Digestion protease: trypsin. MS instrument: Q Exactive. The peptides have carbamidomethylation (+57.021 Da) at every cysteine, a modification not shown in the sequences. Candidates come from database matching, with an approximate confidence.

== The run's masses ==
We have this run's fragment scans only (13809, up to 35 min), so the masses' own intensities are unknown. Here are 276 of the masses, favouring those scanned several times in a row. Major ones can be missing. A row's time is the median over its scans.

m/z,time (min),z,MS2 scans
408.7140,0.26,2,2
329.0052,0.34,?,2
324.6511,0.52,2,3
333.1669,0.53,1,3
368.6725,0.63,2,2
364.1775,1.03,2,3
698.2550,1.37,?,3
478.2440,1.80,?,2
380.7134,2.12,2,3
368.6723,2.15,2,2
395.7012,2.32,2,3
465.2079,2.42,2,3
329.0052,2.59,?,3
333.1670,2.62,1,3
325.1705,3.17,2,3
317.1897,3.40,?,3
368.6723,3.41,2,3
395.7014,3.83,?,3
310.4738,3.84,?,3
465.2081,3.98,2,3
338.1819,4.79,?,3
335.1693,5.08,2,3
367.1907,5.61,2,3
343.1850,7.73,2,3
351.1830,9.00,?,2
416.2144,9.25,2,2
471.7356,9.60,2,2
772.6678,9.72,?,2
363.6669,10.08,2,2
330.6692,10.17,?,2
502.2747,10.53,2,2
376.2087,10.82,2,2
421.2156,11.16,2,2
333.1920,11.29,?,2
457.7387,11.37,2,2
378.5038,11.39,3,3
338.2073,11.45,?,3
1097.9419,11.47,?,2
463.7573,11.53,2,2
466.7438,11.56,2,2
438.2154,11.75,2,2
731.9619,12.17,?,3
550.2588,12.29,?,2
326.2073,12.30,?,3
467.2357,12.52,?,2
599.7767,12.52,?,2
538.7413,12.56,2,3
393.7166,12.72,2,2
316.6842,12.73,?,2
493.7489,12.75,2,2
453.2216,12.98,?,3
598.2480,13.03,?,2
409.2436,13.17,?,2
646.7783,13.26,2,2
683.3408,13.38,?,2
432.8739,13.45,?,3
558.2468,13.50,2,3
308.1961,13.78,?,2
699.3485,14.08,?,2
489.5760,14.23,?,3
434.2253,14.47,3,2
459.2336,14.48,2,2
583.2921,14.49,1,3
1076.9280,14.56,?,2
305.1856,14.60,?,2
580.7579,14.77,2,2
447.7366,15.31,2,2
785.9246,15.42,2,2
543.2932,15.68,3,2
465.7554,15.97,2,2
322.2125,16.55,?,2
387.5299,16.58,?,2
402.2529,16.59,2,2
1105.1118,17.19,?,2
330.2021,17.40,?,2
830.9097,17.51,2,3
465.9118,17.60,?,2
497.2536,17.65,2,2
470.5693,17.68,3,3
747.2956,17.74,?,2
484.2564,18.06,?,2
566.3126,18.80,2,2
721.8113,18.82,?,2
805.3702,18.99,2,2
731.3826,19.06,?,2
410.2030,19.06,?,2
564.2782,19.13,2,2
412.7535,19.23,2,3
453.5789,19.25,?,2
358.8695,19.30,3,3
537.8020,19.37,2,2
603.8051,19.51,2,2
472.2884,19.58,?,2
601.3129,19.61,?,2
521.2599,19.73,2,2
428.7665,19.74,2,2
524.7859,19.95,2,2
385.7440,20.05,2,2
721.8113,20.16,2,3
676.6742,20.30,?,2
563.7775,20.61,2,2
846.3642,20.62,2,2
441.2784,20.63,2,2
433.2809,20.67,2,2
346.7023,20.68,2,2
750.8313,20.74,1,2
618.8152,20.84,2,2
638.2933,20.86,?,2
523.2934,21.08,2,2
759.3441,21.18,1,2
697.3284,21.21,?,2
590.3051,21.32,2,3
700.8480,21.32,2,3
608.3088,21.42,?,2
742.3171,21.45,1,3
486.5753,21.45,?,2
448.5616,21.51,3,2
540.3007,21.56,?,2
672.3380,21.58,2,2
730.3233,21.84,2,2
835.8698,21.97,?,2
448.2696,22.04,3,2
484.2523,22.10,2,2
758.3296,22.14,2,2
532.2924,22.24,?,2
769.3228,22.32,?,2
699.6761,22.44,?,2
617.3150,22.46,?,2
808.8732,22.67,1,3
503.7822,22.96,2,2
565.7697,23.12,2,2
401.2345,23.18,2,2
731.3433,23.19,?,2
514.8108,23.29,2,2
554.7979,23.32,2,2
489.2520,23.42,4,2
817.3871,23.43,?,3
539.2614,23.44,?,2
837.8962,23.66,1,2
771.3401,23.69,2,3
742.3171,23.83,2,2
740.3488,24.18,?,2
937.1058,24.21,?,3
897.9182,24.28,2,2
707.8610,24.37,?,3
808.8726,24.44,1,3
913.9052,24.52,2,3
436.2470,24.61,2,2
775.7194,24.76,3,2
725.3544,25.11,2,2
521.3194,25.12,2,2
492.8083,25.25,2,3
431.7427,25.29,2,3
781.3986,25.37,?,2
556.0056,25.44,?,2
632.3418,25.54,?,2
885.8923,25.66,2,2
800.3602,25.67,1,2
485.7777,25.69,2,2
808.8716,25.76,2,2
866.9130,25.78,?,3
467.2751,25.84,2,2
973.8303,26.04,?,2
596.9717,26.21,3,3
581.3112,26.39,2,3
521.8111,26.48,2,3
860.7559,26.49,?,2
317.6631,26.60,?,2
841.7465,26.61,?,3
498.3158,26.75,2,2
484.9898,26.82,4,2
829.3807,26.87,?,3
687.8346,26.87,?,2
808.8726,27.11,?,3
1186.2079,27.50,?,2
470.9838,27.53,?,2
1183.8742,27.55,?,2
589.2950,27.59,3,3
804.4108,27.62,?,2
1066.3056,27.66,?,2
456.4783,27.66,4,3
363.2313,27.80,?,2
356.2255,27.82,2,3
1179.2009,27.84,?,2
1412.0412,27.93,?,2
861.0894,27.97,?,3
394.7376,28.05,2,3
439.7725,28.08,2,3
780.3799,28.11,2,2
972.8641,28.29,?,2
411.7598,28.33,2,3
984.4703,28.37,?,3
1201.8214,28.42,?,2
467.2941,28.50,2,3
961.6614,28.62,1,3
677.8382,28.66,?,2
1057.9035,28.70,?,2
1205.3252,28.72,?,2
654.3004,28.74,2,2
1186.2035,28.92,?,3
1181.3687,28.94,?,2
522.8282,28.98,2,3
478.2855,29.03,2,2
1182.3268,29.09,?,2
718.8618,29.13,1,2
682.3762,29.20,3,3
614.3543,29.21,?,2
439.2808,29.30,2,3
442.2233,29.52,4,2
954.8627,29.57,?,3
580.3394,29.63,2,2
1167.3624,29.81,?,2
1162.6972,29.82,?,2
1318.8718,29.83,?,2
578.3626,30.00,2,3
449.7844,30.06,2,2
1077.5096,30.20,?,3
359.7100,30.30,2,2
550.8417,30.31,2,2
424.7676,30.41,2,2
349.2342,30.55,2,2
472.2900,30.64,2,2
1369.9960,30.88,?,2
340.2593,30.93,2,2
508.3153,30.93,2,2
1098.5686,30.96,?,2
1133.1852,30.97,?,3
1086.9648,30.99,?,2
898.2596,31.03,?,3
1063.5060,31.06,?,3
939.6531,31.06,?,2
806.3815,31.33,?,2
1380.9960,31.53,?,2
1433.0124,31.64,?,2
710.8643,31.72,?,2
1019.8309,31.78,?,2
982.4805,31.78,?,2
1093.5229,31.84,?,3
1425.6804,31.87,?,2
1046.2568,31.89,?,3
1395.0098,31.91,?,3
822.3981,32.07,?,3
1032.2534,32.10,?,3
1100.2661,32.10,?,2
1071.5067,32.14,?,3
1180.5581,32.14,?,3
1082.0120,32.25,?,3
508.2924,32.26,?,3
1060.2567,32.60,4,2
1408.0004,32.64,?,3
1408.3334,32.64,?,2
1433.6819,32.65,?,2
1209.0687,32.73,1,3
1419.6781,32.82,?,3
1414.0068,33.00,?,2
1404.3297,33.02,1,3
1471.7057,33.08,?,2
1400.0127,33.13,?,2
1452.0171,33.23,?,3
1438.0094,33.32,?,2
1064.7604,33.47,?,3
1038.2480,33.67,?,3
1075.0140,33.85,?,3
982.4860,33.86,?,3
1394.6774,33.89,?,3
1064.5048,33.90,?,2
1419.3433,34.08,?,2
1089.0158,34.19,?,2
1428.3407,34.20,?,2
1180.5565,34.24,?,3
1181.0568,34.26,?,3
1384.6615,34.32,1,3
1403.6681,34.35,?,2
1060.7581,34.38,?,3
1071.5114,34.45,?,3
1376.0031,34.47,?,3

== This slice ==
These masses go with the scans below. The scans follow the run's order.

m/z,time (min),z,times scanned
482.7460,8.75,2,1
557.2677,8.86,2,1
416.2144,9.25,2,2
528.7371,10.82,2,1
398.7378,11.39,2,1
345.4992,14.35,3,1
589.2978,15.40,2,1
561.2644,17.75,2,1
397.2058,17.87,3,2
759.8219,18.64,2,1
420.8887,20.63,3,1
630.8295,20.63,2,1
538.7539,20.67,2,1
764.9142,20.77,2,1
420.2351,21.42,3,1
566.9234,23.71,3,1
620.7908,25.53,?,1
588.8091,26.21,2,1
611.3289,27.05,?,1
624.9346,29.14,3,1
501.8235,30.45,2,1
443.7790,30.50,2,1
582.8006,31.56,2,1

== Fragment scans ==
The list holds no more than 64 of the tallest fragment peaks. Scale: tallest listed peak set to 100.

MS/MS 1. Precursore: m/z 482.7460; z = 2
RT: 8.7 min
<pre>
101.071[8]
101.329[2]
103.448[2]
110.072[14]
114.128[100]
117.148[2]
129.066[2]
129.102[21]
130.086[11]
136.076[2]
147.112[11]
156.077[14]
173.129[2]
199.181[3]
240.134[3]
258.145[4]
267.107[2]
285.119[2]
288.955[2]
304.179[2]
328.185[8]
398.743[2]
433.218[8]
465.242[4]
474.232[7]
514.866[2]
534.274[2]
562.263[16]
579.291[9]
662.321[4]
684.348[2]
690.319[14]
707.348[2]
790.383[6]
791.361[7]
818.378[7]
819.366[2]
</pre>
Assigned peaks: {"147.112": "y1+ +K", "304.179": "b2+ +RF", "433.218": "b3+ +E", "562.263": "b4+ +E", "690.319": "b5+ +Q", "818.378": "b6+ +Q", "129.102": "y1-H2O+", "130.086": "y1-NH3+", "258.145": "y2-NH3+", "791.361": "y6-NH3+", "662.321": "a5+", "790.383": "a6+", "474.232": "prec-NH3++", "101.071": "imm. Q"}
Sequence: RFEEQQK [moderate]

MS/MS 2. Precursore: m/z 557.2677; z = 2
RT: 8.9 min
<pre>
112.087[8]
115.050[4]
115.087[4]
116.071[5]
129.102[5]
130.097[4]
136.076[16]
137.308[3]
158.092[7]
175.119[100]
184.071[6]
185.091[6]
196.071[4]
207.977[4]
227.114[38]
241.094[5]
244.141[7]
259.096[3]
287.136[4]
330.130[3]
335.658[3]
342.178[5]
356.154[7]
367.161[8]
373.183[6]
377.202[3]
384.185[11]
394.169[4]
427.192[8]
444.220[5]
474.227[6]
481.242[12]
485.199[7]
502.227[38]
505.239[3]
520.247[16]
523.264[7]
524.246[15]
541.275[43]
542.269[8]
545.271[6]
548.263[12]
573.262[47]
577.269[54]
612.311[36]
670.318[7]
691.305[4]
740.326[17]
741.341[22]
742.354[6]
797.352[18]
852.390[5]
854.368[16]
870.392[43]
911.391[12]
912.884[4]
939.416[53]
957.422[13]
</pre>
Assigned peaks: {"175.119": "y1+ +R", "444.220": "y4+ +PGD", "541.275": "y5+ +P", "612.311": "y6+ +A", "870.392": "y8+ +EE", "244.141": "b2+ +SR", "373.183": "b3+ +E", "502.227": "b4+ +E", "573.262": "b5+ +A", "287.136": "b5++", "670.318": "b6+ +P", "335.658": "b6++", "384.185": "b7++ +P", "939.416": "b9+ +GD", "158.092": "y1-NH3+", "427.192": "y4-NH3+", "523.264": "y5-H2O+", "524.246": "y5-NH3+", "852.390": "y8-H2O+", "505.239": "y9-NH3++", "227.114": "b2-NH3+", "356.154": "b3-NH3+", "485.199": "b4-NH3+", "474.227": "a4+", "545.271": "a5+", "548.263": "prec-H2O++", "330.130": "int(EEA)", "367.161": "int(PPGD)", "112.087": "imm. R-NH3"}
Sequence: SREEAPPGDR [very high]

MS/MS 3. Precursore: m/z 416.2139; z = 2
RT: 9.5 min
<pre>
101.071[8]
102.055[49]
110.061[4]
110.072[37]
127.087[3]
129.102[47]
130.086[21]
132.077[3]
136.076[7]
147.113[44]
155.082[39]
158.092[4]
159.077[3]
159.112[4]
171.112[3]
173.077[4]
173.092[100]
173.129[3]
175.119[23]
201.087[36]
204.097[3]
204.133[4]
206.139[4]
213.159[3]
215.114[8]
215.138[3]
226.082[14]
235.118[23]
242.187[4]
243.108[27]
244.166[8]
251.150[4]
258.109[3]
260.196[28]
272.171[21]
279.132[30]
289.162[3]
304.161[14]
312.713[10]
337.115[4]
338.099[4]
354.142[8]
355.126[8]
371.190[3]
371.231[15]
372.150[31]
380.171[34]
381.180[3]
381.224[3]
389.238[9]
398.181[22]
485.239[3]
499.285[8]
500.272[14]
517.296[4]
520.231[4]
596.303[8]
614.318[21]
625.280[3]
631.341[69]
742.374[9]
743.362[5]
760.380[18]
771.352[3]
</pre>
Assigned peaks: {"147.113": "y1+ +K", "260.196": "y2+ +L", "389.238": "y3+ +E", "517.296": "y4+ +Q", "631.341": "y5+ +N", "760.380": "y6+ +E", "201.087": "b2+ +AE", "129.102": "y1-H2O+", "130.086": "y1-NH3+", "242.187": "y2-H2O+", "371.231": "y3-H2O+", "499.285": "y4-H2O+", "500.272": "y4-NH3+", "614.318": "y5-NH3+", "742.374": "y6-H2O+", "743.362": "y6-NH3+", "173.092": "a2+", "215.114": "int(NQ-CO)", "243.108": "int(NQ)", "258.109": "int(QE)", "354.142": "int(ENQ-H2O)", "371.190": "int(QEL)", "372.150": "int(ENQ)", "101.071": "imm. Q", "102.055": "imm. E"}
Sequence: AENQELK [very high]

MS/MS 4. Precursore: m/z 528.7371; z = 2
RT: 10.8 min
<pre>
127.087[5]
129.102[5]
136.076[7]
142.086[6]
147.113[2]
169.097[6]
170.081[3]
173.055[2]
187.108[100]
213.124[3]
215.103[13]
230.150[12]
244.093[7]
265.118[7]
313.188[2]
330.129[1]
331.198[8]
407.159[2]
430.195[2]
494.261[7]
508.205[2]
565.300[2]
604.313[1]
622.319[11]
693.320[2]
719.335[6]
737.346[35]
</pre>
Assigned peaks: none made
Sequence: not identified

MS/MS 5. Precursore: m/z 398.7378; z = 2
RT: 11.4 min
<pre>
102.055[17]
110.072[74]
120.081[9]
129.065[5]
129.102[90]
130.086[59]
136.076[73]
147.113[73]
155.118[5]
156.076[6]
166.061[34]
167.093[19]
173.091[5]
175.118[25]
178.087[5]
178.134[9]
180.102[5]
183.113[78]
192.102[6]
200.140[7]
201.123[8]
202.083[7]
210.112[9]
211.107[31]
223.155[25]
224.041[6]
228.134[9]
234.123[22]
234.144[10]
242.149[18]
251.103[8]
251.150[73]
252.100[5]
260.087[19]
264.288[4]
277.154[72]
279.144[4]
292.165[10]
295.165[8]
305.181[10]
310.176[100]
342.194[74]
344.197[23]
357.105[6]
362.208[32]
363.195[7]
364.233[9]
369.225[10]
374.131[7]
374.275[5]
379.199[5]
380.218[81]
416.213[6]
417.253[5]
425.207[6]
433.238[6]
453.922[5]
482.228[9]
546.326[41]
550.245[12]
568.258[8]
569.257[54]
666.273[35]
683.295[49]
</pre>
Assigned peaks: {"147.113": "y1+ +K", "234.144": "y2+ +S", "305.181": "y3+ +A", "433.238": "y4+ +Q", "546.326": "y5+ +L", "342.194": "y6++ +H", "251.150": "b2+ +LH", "364.233": "b3+ +L", "129.102": "y1-H2O+", "130.086": "y1-NH3+", "416.213": "y4-NH3+", "223.155": "a2+", "110.072": "imm. H"}
Sequence: LHLQASK [very high]

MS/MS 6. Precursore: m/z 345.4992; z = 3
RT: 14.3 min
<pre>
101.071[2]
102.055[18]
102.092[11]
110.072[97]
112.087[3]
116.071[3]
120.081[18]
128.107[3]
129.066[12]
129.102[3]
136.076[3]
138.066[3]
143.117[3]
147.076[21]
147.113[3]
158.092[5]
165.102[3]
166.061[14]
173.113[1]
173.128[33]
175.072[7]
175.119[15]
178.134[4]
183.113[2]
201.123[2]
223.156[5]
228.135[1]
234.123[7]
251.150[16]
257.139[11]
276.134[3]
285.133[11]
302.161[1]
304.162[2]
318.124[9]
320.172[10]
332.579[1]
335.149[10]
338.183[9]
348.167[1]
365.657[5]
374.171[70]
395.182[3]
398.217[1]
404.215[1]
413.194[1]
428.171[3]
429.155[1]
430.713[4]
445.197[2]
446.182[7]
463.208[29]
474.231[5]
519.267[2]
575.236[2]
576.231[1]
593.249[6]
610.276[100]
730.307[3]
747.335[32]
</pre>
Assigned peaks: {"175.119": "y1+ +R", "335.149": "y2+ +C", "463.208": "y3+ +Q", "610.276": "y4+ +F", "747.335": "y5+ +H", "374.171": "y5++", "430.713": "y6++ +I", "474.231": "y7++ +S", "175.072": "b2+ +SS", "158.092": "y1-NH3+", "318.124": "y2-NH3+", "445.197": "y3-H2O+", "446.182": "y3-NH3+", "593.249": "y4-NH3+", "730.307": "y5-NH3+", "365.657": "y5-NH3++", "147.076": "a2+", "173.128": "int(SI-CO)", "183.113": "int(SI-H2O)", "201.123": "int(SI)", "223.156": "int(IH-CO)", "251.150": "int(IH)", "257.139": "int(HF-CO)", "276.134": "int(FQ)", "285.133": "int(HF)", "320.172": "int(SIH-H2O)", "338.183": "int(SIH)", "398.217": "int(IHF)", "413.194": "int(HFQ)", "101.071": "imm. Q", "110.072": "imm. H", "112.087": "imm. R-NH3", "120.081": "imm. F"}
Sequence: SSIHFQCR [very high]

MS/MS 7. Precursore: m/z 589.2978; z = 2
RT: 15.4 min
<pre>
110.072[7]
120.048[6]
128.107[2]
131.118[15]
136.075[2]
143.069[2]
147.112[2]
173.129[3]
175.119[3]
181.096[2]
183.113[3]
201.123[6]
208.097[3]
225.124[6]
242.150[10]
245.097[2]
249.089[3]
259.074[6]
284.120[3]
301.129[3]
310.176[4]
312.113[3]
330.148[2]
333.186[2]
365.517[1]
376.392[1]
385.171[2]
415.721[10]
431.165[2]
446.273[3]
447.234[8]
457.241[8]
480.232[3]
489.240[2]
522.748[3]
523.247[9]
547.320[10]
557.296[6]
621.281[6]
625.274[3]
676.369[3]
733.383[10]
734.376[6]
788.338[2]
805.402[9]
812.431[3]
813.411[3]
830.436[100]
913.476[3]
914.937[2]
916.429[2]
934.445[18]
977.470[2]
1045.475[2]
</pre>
Assigned peaks: {"175.119": "y1+ +R", "333.186": "y3+ +AS", "446.273": "y4+ +L", "547.320": "y5+ +T", "676.369": "y6+ +E", "733.383": "y7+ +G", "830.436": "y8+ +P", "415.721": "y8++", "977.470": "y9+ +M[Oxidation]", "489.240": "y9++", "201.123": "b2+ +VT", "812.431": "y8-H2O+", "813.411": "y8-NH3+", "913.476": "y9-CH4SO+", "457.241": "y9-CH4SO++", "480.232": "y9-H2O++", "183.113": "b2-H2O+", "330.148": "b3-H2O+", "173.129": "a2+", "557.296": "prec-CH4SO++", "245.097": "int(M[Oxidation]P)", "249.089": "int(TM[Oxidation])", "385.171": "int(PGET)"}
Sequence: VTM[Oxidation]PGETLASR [very high]

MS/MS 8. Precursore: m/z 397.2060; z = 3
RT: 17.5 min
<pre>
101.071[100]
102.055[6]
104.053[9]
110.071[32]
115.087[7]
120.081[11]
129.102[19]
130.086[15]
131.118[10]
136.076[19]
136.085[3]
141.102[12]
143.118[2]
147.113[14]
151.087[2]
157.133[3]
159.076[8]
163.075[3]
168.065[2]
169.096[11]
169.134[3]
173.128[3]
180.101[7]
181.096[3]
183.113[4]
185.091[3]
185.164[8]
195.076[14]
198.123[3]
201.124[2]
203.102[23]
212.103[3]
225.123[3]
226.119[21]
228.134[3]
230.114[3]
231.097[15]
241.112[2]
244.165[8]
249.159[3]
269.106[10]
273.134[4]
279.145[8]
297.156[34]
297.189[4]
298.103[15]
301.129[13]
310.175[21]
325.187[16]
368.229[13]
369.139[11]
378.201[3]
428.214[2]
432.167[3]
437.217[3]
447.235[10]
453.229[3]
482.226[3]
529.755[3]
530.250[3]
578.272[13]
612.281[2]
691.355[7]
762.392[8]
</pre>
Assigned peaks: none made
Sequence: unassigned

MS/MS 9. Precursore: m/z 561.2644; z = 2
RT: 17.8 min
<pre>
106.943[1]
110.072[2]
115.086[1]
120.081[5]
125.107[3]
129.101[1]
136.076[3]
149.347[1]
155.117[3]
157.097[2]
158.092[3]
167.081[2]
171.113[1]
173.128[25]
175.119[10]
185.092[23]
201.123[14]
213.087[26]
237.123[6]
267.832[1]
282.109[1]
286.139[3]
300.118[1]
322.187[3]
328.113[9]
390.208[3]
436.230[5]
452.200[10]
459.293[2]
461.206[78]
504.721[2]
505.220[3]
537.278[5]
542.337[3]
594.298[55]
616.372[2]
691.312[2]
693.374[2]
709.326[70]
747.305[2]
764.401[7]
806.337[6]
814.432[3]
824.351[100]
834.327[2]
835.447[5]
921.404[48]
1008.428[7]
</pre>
Assigned peaks: {"175.119": "y1+ +R", "322.187": "y2+ +F", "436.230": "y3+ +N", "537.278": "y4+ +T", "594.298": "y5+ +G", "709.326": "y6+ +D", "824.351": "y7+ +D", "921.404": "y8+ +P", "461.206": "y8++", "1008.428": "y9+ +S", "504.721": "y9++", "201.123": "b2+ +LS", "158.092": "y1-NH3+", "691.312": "y6-H2O+", "806.337": "y7-H2O+", "452.200": "y8-H2O++", "173.128": "a2+", "157.097": "int(SP-CO)", "167.081": "int(SP-H2O)", "185.092": "int(SP)", "213.087": "int(PD)", "282.109": "int(SPD-H2O)", "300.118": "int(SPD)", "328.113": "int(PDD)", "120.081": "imm. F", "505.220": "y9++ iso1"}
Sequence: LSPDDGTNFR [very high]

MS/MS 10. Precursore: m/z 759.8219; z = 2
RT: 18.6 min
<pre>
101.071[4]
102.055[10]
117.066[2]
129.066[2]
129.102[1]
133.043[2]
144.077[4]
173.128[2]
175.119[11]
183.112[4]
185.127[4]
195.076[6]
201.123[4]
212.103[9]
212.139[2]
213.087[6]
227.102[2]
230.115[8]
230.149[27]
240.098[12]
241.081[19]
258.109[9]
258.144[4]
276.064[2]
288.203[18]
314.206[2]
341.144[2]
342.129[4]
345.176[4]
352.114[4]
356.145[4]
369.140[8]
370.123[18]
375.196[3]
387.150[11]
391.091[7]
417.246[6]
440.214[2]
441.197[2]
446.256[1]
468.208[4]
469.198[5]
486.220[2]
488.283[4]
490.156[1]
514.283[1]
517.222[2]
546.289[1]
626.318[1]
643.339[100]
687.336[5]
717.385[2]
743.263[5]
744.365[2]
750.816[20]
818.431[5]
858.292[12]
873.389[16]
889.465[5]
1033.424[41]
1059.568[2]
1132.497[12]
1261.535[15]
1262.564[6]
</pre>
Assigned peaks: {"175.119": "y1+ +R", "288.203": "y2+ +L", "417.246": "y3+ +E", "546.289": "y4+ +E", "643.339": "y5+ +P", "873.389": "y7+ +DD", "1033.424": "y8+ +C", "1132.497": "y9+ +V", "1261.535": "y10+ +E", "258.109": "b2+ +QE", "387.150": "b3+ +E", "486.220": "b4+ +V", "626.318": "y5-NH3+", "240.098": "b2-H2O+", "241.081": "b2-NH3+", "369.140": "b3-H2O+", "370.123": "b3-NH3+", "468.208": "b4-H2O+", "469.198": "b4-NH3+", "743.263": "b6-H2O+", "858.292": "b7-H2O+", "101.071": "a1+", "230.115": "a2+", "750.816": "prec-H2O++", "213.087": "int(DP)", "227.102": "int(PE)", "276.064": "int(CD)", "342.129": "int(DPE)", "356.145": "int(PEE)", "391.091": "int(CDD)", "490.156": "int(VCDD)", "102.055": "imm. E", "133.043": "imm. C(cam)"}
Sequence: QEEVCDDPEELR [very high]

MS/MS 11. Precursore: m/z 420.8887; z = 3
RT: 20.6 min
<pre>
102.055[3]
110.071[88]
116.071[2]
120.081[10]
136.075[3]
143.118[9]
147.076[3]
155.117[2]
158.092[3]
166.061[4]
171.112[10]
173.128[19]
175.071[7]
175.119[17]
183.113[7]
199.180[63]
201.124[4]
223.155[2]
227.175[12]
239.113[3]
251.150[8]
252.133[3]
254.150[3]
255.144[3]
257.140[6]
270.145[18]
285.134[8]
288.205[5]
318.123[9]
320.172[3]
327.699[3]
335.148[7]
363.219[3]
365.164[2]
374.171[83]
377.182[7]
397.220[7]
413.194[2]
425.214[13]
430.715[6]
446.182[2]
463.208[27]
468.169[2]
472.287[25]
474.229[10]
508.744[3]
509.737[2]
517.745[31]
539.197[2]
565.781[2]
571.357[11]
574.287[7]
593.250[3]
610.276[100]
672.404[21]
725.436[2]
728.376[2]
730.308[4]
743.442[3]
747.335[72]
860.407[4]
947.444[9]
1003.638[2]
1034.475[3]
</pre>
Relative to scan 6, the neutral mass is about 226.17 Da heavier. Shared peaks include scan 6's y1+, y2+, y3+, y4+, y5+, y5++, y6++ and y7++.
Assigned peaks: {"175.119": "y1+ +R", "335.148": "y2+ +C", "463.208": "y3+ +Q", "610.276": "y4+ +F", "747.335": "y5+ +H", "374.171": "y5++", "430.715": "y6++ +I", "947.444": "y7+ +S", "474.229": "y7++", "1034.475": "y8+ +S", "517.745": "y8++", "574.287": "y9++ +L", "227.175": "b2+ +LL", "158.092": "y1-NH3+", "318.123": "y2-NH3+", "446.182": "y3-NH3+", "593.250": "y4-NH3+", "730.308": "y5-NH3+", "508.744": "y8-H2O++", "199.180": "a2+", "147.076": "int(SS-CO)", "173.128": "int(LS-CO)", "175.071": "int(SS)", "183.113": "int(LS-H2O)", "201.124": "int(LS)", "223.155": "int(IH-CO)", "251.150": "int(IH)", "257.140": "int(HF-CO)", "285.134": "int(HF)", "413.194": "int(HFQ)", "425.214": "int(SSIH)", "110.071": "imm. H", "120.081": "imm. F"}
Sequence: LLSSIHFQCR [very high]

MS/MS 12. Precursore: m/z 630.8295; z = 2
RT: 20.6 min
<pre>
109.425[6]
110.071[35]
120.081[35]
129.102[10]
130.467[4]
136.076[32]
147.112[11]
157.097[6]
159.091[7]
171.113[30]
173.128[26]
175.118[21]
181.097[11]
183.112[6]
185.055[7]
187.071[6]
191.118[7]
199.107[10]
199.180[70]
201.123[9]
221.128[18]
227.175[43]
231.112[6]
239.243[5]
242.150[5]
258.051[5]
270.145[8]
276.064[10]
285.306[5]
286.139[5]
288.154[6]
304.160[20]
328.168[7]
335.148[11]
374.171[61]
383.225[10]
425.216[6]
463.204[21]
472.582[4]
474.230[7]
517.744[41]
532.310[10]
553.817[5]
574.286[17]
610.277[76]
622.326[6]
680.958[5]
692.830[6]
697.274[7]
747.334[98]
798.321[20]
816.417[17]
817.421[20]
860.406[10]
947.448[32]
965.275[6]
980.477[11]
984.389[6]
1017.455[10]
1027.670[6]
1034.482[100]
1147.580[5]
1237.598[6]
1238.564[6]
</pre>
The same neutral mass as scan 11, at another charge and at about the same time. The peaks in common include that scan's y4+, y5+, y5++, y7+, y7++, y8+, y8++ and y9++.
Assigned peaks: {"175.118": "y1+ +R", "335.148": "y2+ +C", "463.204": "y3+ +Q", "610.277": "y4+ +F", "747.334": "y5+ +H", "374.171": "y5++", "947.448": "y7+ +SI", "474.230": "y7++", "1034.482": "y8+ +S", "517.744": "y8++", "574.286": "y9++ +L", "227.175": "b2+ +LL", "1017.455": "y8-NH3+", "383.225": "b4-H2O+", "199.180": "a2+", "173.128": "int(LS-CO)", "183.112": "int(LS-H2O)", "201.123": "int(LS)", "270.145": "int(LSS-H2O)", "288.154": "int(LSS)", "425.216": "int(SSIH)", "110.071": "imm. H", "120.081": "imm. F"}
Sequence: LLSSIHFQCR [very high]

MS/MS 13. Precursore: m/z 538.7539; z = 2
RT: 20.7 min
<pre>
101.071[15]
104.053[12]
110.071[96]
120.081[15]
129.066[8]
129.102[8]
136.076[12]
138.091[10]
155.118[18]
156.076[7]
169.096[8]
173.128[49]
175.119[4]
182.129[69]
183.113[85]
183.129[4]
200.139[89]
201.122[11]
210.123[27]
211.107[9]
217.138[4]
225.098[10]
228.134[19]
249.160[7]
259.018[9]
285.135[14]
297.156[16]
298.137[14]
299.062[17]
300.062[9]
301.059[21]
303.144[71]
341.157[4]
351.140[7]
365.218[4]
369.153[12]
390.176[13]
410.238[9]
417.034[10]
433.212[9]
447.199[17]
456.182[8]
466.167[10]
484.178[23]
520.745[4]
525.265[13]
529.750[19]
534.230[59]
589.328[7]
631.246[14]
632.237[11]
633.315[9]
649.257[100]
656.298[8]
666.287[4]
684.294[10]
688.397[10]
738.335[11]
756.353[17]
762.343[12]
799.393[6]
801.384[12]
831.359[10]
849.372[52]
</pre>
Assigned peaks: none made
Sequence: no peptide assigned

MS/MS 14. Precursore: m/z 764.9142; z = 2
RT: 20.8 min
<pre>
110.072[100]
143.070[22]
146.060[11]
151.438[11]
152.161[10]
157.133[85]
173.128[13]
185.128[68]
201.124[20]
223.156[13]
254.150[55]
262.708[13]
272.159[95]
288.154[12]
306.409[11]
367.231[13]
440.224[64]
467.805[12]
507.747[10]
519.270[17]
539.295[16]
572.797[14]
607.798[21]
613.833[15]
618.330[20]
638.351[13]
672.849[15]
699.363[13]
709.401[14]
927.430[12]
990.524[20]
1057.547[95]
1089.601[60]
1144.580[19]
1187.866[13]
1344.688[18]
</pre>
Assigned peaks: {"440.224": "y4+", "539.295": "y5+ +V", "638.351": "y6+ +V", "709.401": "y7+ +A", "1057.547": "y10+ +PNH", "1144.580": "y11+ +S", "572.797": "y11++", "1344.688": "y13+ +SL", "672.849": "y13++", "185.128": "b2+ +AL", "272.159": "b3+ +S", "990.524": "b10+", "1089.601": "b11+ +V", "613.833": "b12++ +H", "699.363": "b14++ +GN", "254.150": "b3-H2O+", "367.231": "b4-H2O+", "157.133": "a2+", "173.128": "int(LS-CO)", "201.124": "int(LS)", "288.154": "int(SLS)", "618.330": "int(PNHAVV)", "110.072": "imm. H"}
Sequence: ALSLSPNHAVVHGNL [very high]

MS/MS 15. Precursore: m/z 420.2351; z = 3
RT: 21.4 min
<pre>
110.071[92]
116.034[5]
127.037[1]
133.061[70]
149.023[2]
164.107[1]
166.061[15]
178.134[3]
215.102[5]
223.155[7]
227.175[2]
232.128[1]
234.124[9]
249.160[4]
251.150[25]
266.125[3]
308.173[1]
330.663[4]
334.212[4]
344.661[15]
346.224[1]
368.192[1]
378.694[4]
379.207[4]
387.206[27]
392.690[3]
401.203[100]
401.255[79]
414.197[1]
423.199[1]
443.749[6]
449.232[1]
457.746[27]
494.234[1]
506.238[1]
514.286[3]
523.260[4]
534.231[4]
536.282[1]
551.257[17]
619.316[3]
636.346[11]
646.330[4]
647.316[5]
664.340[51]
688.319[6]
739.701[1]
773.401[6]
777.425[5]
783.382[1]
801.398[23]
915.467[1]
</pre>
Assigned peaks: {"133.061": "y1+ +N", "232.128": "y2+ +V", "251.150": "b2+ +IH", "379.207": "b3+ +Q", "494.234": "b4+ +D", "551.257": "b5+ +G", "664.340": "b6+ +I", "801.398": "b7+ +H", "401.203": "b7++", "457.746": "b8++ +I", "514.286": "b9++ +L", "116.034": "y1-NH3+", "215.102": "y2-NH3+", "534.231": "b5-NH3+", "646.330": "b6-H2O+", "647.316": "b6-NH3+", "783.382": "b7-H2O+", "392.690": "b7-NH3++", "449.232": "b8-NH3++", "223.155": "a2+", "523.260": "a5+", "636.346": "a6+", "773.401": "a7+", "227.175": "int(IL)", "266.125": "int(HQ)", "308.173": "int(GIH)", "414.197": "int(QDGI)", "423.199": "int(DGIH)", "110.071": "imm. H"}
Sequence: IHQDGIHILVN [very high]

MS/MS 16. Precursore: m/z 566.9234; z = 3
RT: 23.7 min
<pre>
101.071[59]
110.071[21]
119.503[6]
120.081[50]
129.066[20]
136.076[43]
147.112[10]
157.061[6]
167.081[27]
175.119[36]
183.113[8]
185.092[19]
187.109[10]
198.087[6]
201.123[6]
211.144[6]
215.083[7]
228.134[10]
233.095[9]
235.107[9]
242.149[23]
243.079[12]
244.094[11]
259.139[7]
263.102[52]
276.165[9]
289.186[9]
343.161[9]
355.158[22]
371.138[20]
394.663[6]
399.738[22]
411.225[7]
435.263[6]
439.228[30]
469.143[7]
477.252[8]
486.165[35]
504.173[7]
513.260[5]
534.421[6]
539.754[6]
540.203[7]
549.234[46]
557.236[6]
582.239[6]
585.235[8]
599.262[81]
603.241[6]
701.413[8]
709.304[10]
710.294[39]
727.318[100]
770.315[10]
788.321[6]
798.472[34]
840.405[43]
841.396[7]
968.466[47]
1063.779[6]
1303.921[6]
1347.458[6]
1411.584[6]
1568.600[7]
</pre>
Assigned peaks: {"175.119": "y1+ +R", "276.165": "y2+ +T", "439.228": "y3+ +Y", "599.262": "y4+ +C", "727.318": "y5+ +Q", "840.405": "y6+ +L", "968.466": "y8+ +GA", "504.173": "b4+", "603.241": "b5+ +V", "788.321": "b7+ +QG", "259.139": "y2-NH3+", "582.239": "y4-NH3+", "709.304": "y5-H2O+", "710.294": "y5-NH3+", "355.158": "y5-H2O++", "539.754": "y9-H2O++", "243.079": "b2-H2O+", "371.138": "b3-H2O+", "486.165": "b4-H2O+", "585.235": "b5-H2O+", "770.315": "b7-H2O+", "233.095": "a2+", "129.066": "int(GA)", "228.134": "int(VQ)", "242.149": "int(LQ)", "244.094": "int(QD)", "343.161": "int(QDV)", "101.071": "imm. Q", "136.076": "imm. Y"}
Sequence: EMQDVQGALQCYTR [very high]

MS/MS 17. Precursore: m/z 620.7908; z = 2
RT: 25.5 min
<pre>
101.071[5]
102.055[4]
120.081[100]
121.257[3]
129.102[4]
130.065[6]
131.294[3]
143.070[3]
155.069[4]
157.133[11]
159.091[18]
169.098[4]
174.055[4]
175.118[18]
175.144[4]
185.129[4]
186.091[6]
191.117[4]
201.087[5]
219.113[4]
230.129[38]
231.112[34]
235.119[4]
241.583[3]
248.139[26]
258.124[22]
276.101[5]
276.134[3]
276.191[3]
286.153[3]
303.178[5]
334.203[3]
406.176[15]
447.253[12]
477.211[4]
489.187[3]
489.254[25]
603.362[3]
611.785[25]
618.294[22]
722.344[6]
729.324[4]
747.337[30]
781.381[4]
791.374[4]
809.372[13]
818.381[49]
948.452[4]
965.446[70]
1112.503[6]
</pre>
Assigned peaks: {"175.118": "y1+ +R", "303.178": "y2+ +Q", "489.254": "y3+ +W", "618.294": "y4+ +E", "747.337": "y5+ +E", "818.381": "y6+ +A", "965.446": "y7+ +F", "1112.503": "y8+ +F", "276.134": "b2+ +QF", "286.153": "y2-NH3+", "729.324": "y5-H2O+", "258.124": "b2-H2O+", "406.176": "b3-NH3+", "477.211": "b4-NH3+", "101.071": "a1+", "248.139": "a2+", "611.785": "prec-H2O++", "191.117": "int(FA-CO)", "201.087": "int(AE)", "219.113": "int(FA)", "102.055": "imm. E", "120.081": "imm. F", "159.091": "imm. W"}
Sequence: QFFAEEWQR [very high]

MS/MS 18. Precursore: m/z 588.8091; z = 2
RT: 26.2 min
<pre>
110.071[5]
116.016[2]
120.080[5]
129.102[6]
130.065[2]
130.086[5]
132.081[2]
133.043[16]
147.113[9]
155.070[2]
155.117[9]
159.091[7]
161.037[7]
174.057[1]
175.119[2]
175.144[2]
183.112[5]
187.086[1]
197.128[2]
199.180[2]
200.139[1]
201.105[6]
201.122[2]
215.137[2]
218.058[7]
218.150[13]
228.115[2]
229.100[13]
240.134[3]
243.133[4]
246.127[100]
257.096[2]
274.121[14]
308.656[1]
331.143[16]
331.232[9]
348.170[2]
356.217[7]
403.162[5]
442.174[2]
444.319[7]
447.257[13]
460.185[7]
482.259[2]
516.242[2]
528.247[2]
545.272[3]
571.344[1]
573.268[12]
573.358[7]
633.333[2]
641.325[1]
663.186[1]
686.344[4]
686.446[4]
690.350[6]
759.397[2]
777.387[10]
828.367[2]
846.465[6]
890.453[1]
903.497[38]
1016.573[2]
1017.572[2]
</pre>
Assigned peaks: {"147.113": "y1+ +K", "218.150": "y2+ +A", "331.232": "y3+ +I", "444.319": "y4+ +L", "573.358": "y5+ +E", "686.446": "y6+ +L", "846.465": "y7+ +C", "903.497": "y8+ +G", "1016.573": "y9+ +L", "274.121": "b2+ +CL", "331.143": "b3+ +G", "129.102": "y1-H2O+", "130.086": "y1-NH3+", "200.139": "y2-H2O+", "201.122": "y2-NH3+", "828.367": "b7-H2O+", "133.043": "a1+", "246.127": "a2+", "215.137": "int(LE-CO)", "218.058": "int(GC)", "243.133": "int(LE)", "356.217": "int(LEL)", "403.162": "int(CLE)", "460.185": "int(GCLE)", "1017.572": "y9+ iso1"}
Sequence: CLGCLELIAK [very high]

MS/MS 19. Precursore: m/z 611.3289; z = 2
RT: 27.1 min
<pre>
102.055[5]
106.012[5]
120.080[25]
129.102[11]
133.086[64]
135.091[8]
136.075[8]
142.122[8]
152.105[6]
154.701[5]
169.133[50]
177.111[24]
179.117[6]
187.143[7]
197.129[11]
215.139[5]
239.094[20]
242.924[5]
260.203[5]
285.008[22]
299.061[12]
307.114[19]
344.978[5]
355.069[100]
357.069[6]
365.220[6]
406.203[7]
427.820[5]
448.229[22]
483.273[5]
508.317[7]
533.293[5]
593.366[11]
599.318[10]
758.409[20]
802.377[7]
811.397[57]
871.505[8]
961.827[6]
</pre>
Assigned peaks: {"365.220": "y3+ +FAK", "599.318": "y5+ +SF", "811.397": "y7+ +PD", "406.203": "y7++", "215.139": "b2+ +LT", "508.317": "b5+ +PVP", "129.102": "y1-H2O+", "197.129": "b2-H2O+", "187.143": "a2+", "120.080": "imm. F"}
Sequence: LTPVPDSFFAK [moderate]

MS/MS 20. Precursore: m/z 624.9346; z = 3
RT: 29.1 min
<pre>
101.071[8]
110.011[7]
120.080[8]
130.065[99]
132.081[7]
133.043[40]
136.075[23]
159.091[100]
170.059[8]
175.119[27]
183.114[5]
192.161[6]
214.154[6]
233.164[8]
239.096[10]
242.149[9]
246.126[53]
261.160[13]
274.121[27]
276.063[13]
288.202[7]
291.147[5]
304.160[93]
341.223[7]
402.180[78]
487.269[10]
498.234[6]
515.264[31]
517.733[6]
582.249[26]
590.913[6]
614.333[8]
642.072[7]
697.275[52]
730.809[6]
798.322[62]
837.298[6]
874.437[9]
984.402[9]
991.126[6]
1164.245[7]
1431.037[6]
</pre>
Assigned peaks: {"175.119": "y1+ +R", "304.160": "y2+ +E", "582.249": "y4+ +YD", "697.275": "y5+ +D", "798.322": "y6+ +T", "984.402": "y7+ +W", "274.121": "b2+ +CL", "402.180": "b3+ +Q", "515.264": "b4+ +I", "614.333": "b5+ +V", "498.234": "b4-NH3+", "133.043": "a1+", "246.126": "a2+", "487.269": "a4+", "214.154": "int(LQ-CO)", "242.149": "int(LQ)", "276.063": "int(CD)", "101.071": "imm. Q", "136.075": "imm. Y", "159.091": "imm. W"}
Sequence: CLQIVCDWTDYDER [very high]

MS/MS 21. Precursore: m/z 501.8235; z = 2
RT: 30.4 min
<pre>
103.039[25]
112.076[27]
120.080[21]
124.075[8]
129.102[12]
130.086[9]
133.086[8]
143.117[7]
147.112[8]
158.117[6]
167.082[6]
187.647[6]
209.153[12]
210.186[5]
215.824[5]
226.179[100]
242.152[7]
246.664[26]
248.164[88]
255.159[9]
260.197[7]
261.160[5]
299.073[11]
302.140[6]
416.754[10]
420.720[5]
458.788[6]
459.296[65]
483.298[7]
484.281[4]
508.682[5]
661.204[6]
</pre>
Assigned peaks: none made
Sequence: unidentified

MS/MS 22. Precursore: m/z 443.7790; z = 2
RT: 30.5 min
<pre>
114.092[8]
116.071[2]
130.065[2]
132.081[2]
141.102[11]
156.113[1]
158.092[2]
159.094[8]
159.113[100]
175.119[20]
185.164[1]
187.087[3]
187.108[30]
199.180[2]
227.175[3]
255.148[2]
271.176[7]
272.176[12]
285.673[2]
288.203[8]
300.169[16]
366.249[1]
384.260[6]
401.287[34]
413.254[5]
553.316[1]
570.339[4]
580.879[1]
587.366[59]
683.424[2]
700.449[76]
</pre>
Assigned peaks: {"175.119": "y1+ +R", "288.203": "y2+ +I", "401.287": "y3+ +L", "700.449": "y5+ +WL", "187.108": "b2+ +VS", "158.092": "y1-NH3+", "271.176": "y2-NH3+", "384.260": "y3-NH3+", "683.424": "y5-NH3+", "159.113": "a2+", "199.180": "int(LL-CO)", "227.175": "int(LL)", "272.176": "int(WL-CO)", "300.169": "int(WL)", "413.254": "int(WLL)", "159.094": "imm. W"}
Sequence: VSWLLIR [low]; VSLWLIR [very low]
The order of two neighbouring residues is in doubt.

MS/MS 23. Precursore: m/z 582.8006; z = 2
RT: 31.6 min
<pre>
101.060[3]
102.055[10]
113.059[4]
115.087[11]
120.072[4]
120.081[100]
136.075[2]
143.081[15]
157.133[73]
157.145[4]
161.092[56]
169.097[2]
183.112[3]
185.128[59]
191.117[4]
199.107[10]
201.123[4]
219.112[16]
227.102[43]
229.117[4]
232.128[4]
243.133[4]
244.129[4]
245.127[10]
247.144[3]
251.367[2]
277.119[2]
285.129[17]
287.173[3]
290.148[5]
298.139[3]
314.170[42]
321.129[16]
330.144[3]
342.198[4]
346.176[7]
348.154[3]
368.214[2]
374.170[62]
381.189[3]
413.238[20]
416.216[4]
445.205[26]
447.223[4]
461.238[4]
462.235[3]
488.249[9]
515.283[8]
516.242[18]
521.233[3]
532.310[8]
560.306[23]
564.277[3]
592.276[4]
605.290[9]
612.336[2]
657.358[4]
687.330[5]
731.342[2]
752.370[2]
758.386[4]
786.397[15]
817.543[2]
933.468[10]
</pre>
Assigned peaks: {"161.092": "y2+ +AA", "232.128": "y3+ +A", "605.290": "y6+ +PEF", "185.128": "b2+ +AL", "314.170": "b3+ +E", "413.238": "b4+ +V", "560.306": "b5+ +F", "657.358": "b6+ +P", "786.397": "b7+ +E", "933.468": "b8+ +F", "143.081": "y2-H2O+", "157.133": "a2+", "532.310": "a5+", "191.117": "int(FA-CO)", "199.107": "int(PE-CO)", "201.123": "int(EV-CO)", "219.112": "int(FA)", "227.102": "int(PE)", "229.117": "int(EV)", "243.133": "int(LE)", "245.127": "int(FP)", "247.144": "int(VF)", "277.119": "int(EF)", "290.148": "int(FAA)", "330.144": "int(EFA-H2O)", "342.198": "int(LEV)", "348.154": "int(EFA)", "374.170": "int(FPE)", "445.205": "int(PEFA)", "516.242": "int(PEFAA)", "102.055": "imm. E", "120.081": "imm. F"}
Sequence: ALEVFPEFAAA [very high]

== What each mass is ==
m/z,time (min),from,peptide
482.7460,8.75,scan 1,RFEEQQK (uncertain)
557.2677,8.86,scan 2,SREEAPPGDR
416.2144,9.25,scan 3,AENQELK
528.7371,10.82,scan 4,unlabelled
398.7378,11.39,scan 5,LHLQASK
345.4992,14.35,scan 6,SSIHFQCR
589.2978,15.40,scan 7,VTM[Oxidation]PGETLASR
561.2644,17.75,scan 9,LSPDDGTNFR
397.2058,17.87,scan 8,unlabelled
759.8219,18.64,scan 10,QEEVCDDPEELR
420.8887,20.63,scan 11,LLSSIHFQCR
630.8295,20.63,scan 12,LLSSIHFQCR
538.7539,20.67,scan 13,unlabelled
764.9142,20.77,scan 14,ALSLSPNHAVVHGNL
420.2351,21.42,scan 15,IHQDGIHILVN
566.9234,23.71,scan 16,EMQDVQGALQCYTR
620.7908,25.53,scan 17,QFFAEEWQR
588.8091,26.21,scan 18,CLGCLELIAK
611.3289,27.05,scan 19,LTPVPDSFFAK (uncertain)
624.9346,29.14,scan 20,CLQIVCDWTDYDER
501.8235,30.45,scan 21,unlabelled
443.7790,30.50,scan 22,VSWLLIR (uncertain)
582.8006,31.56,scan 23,ALEVFPEFAAA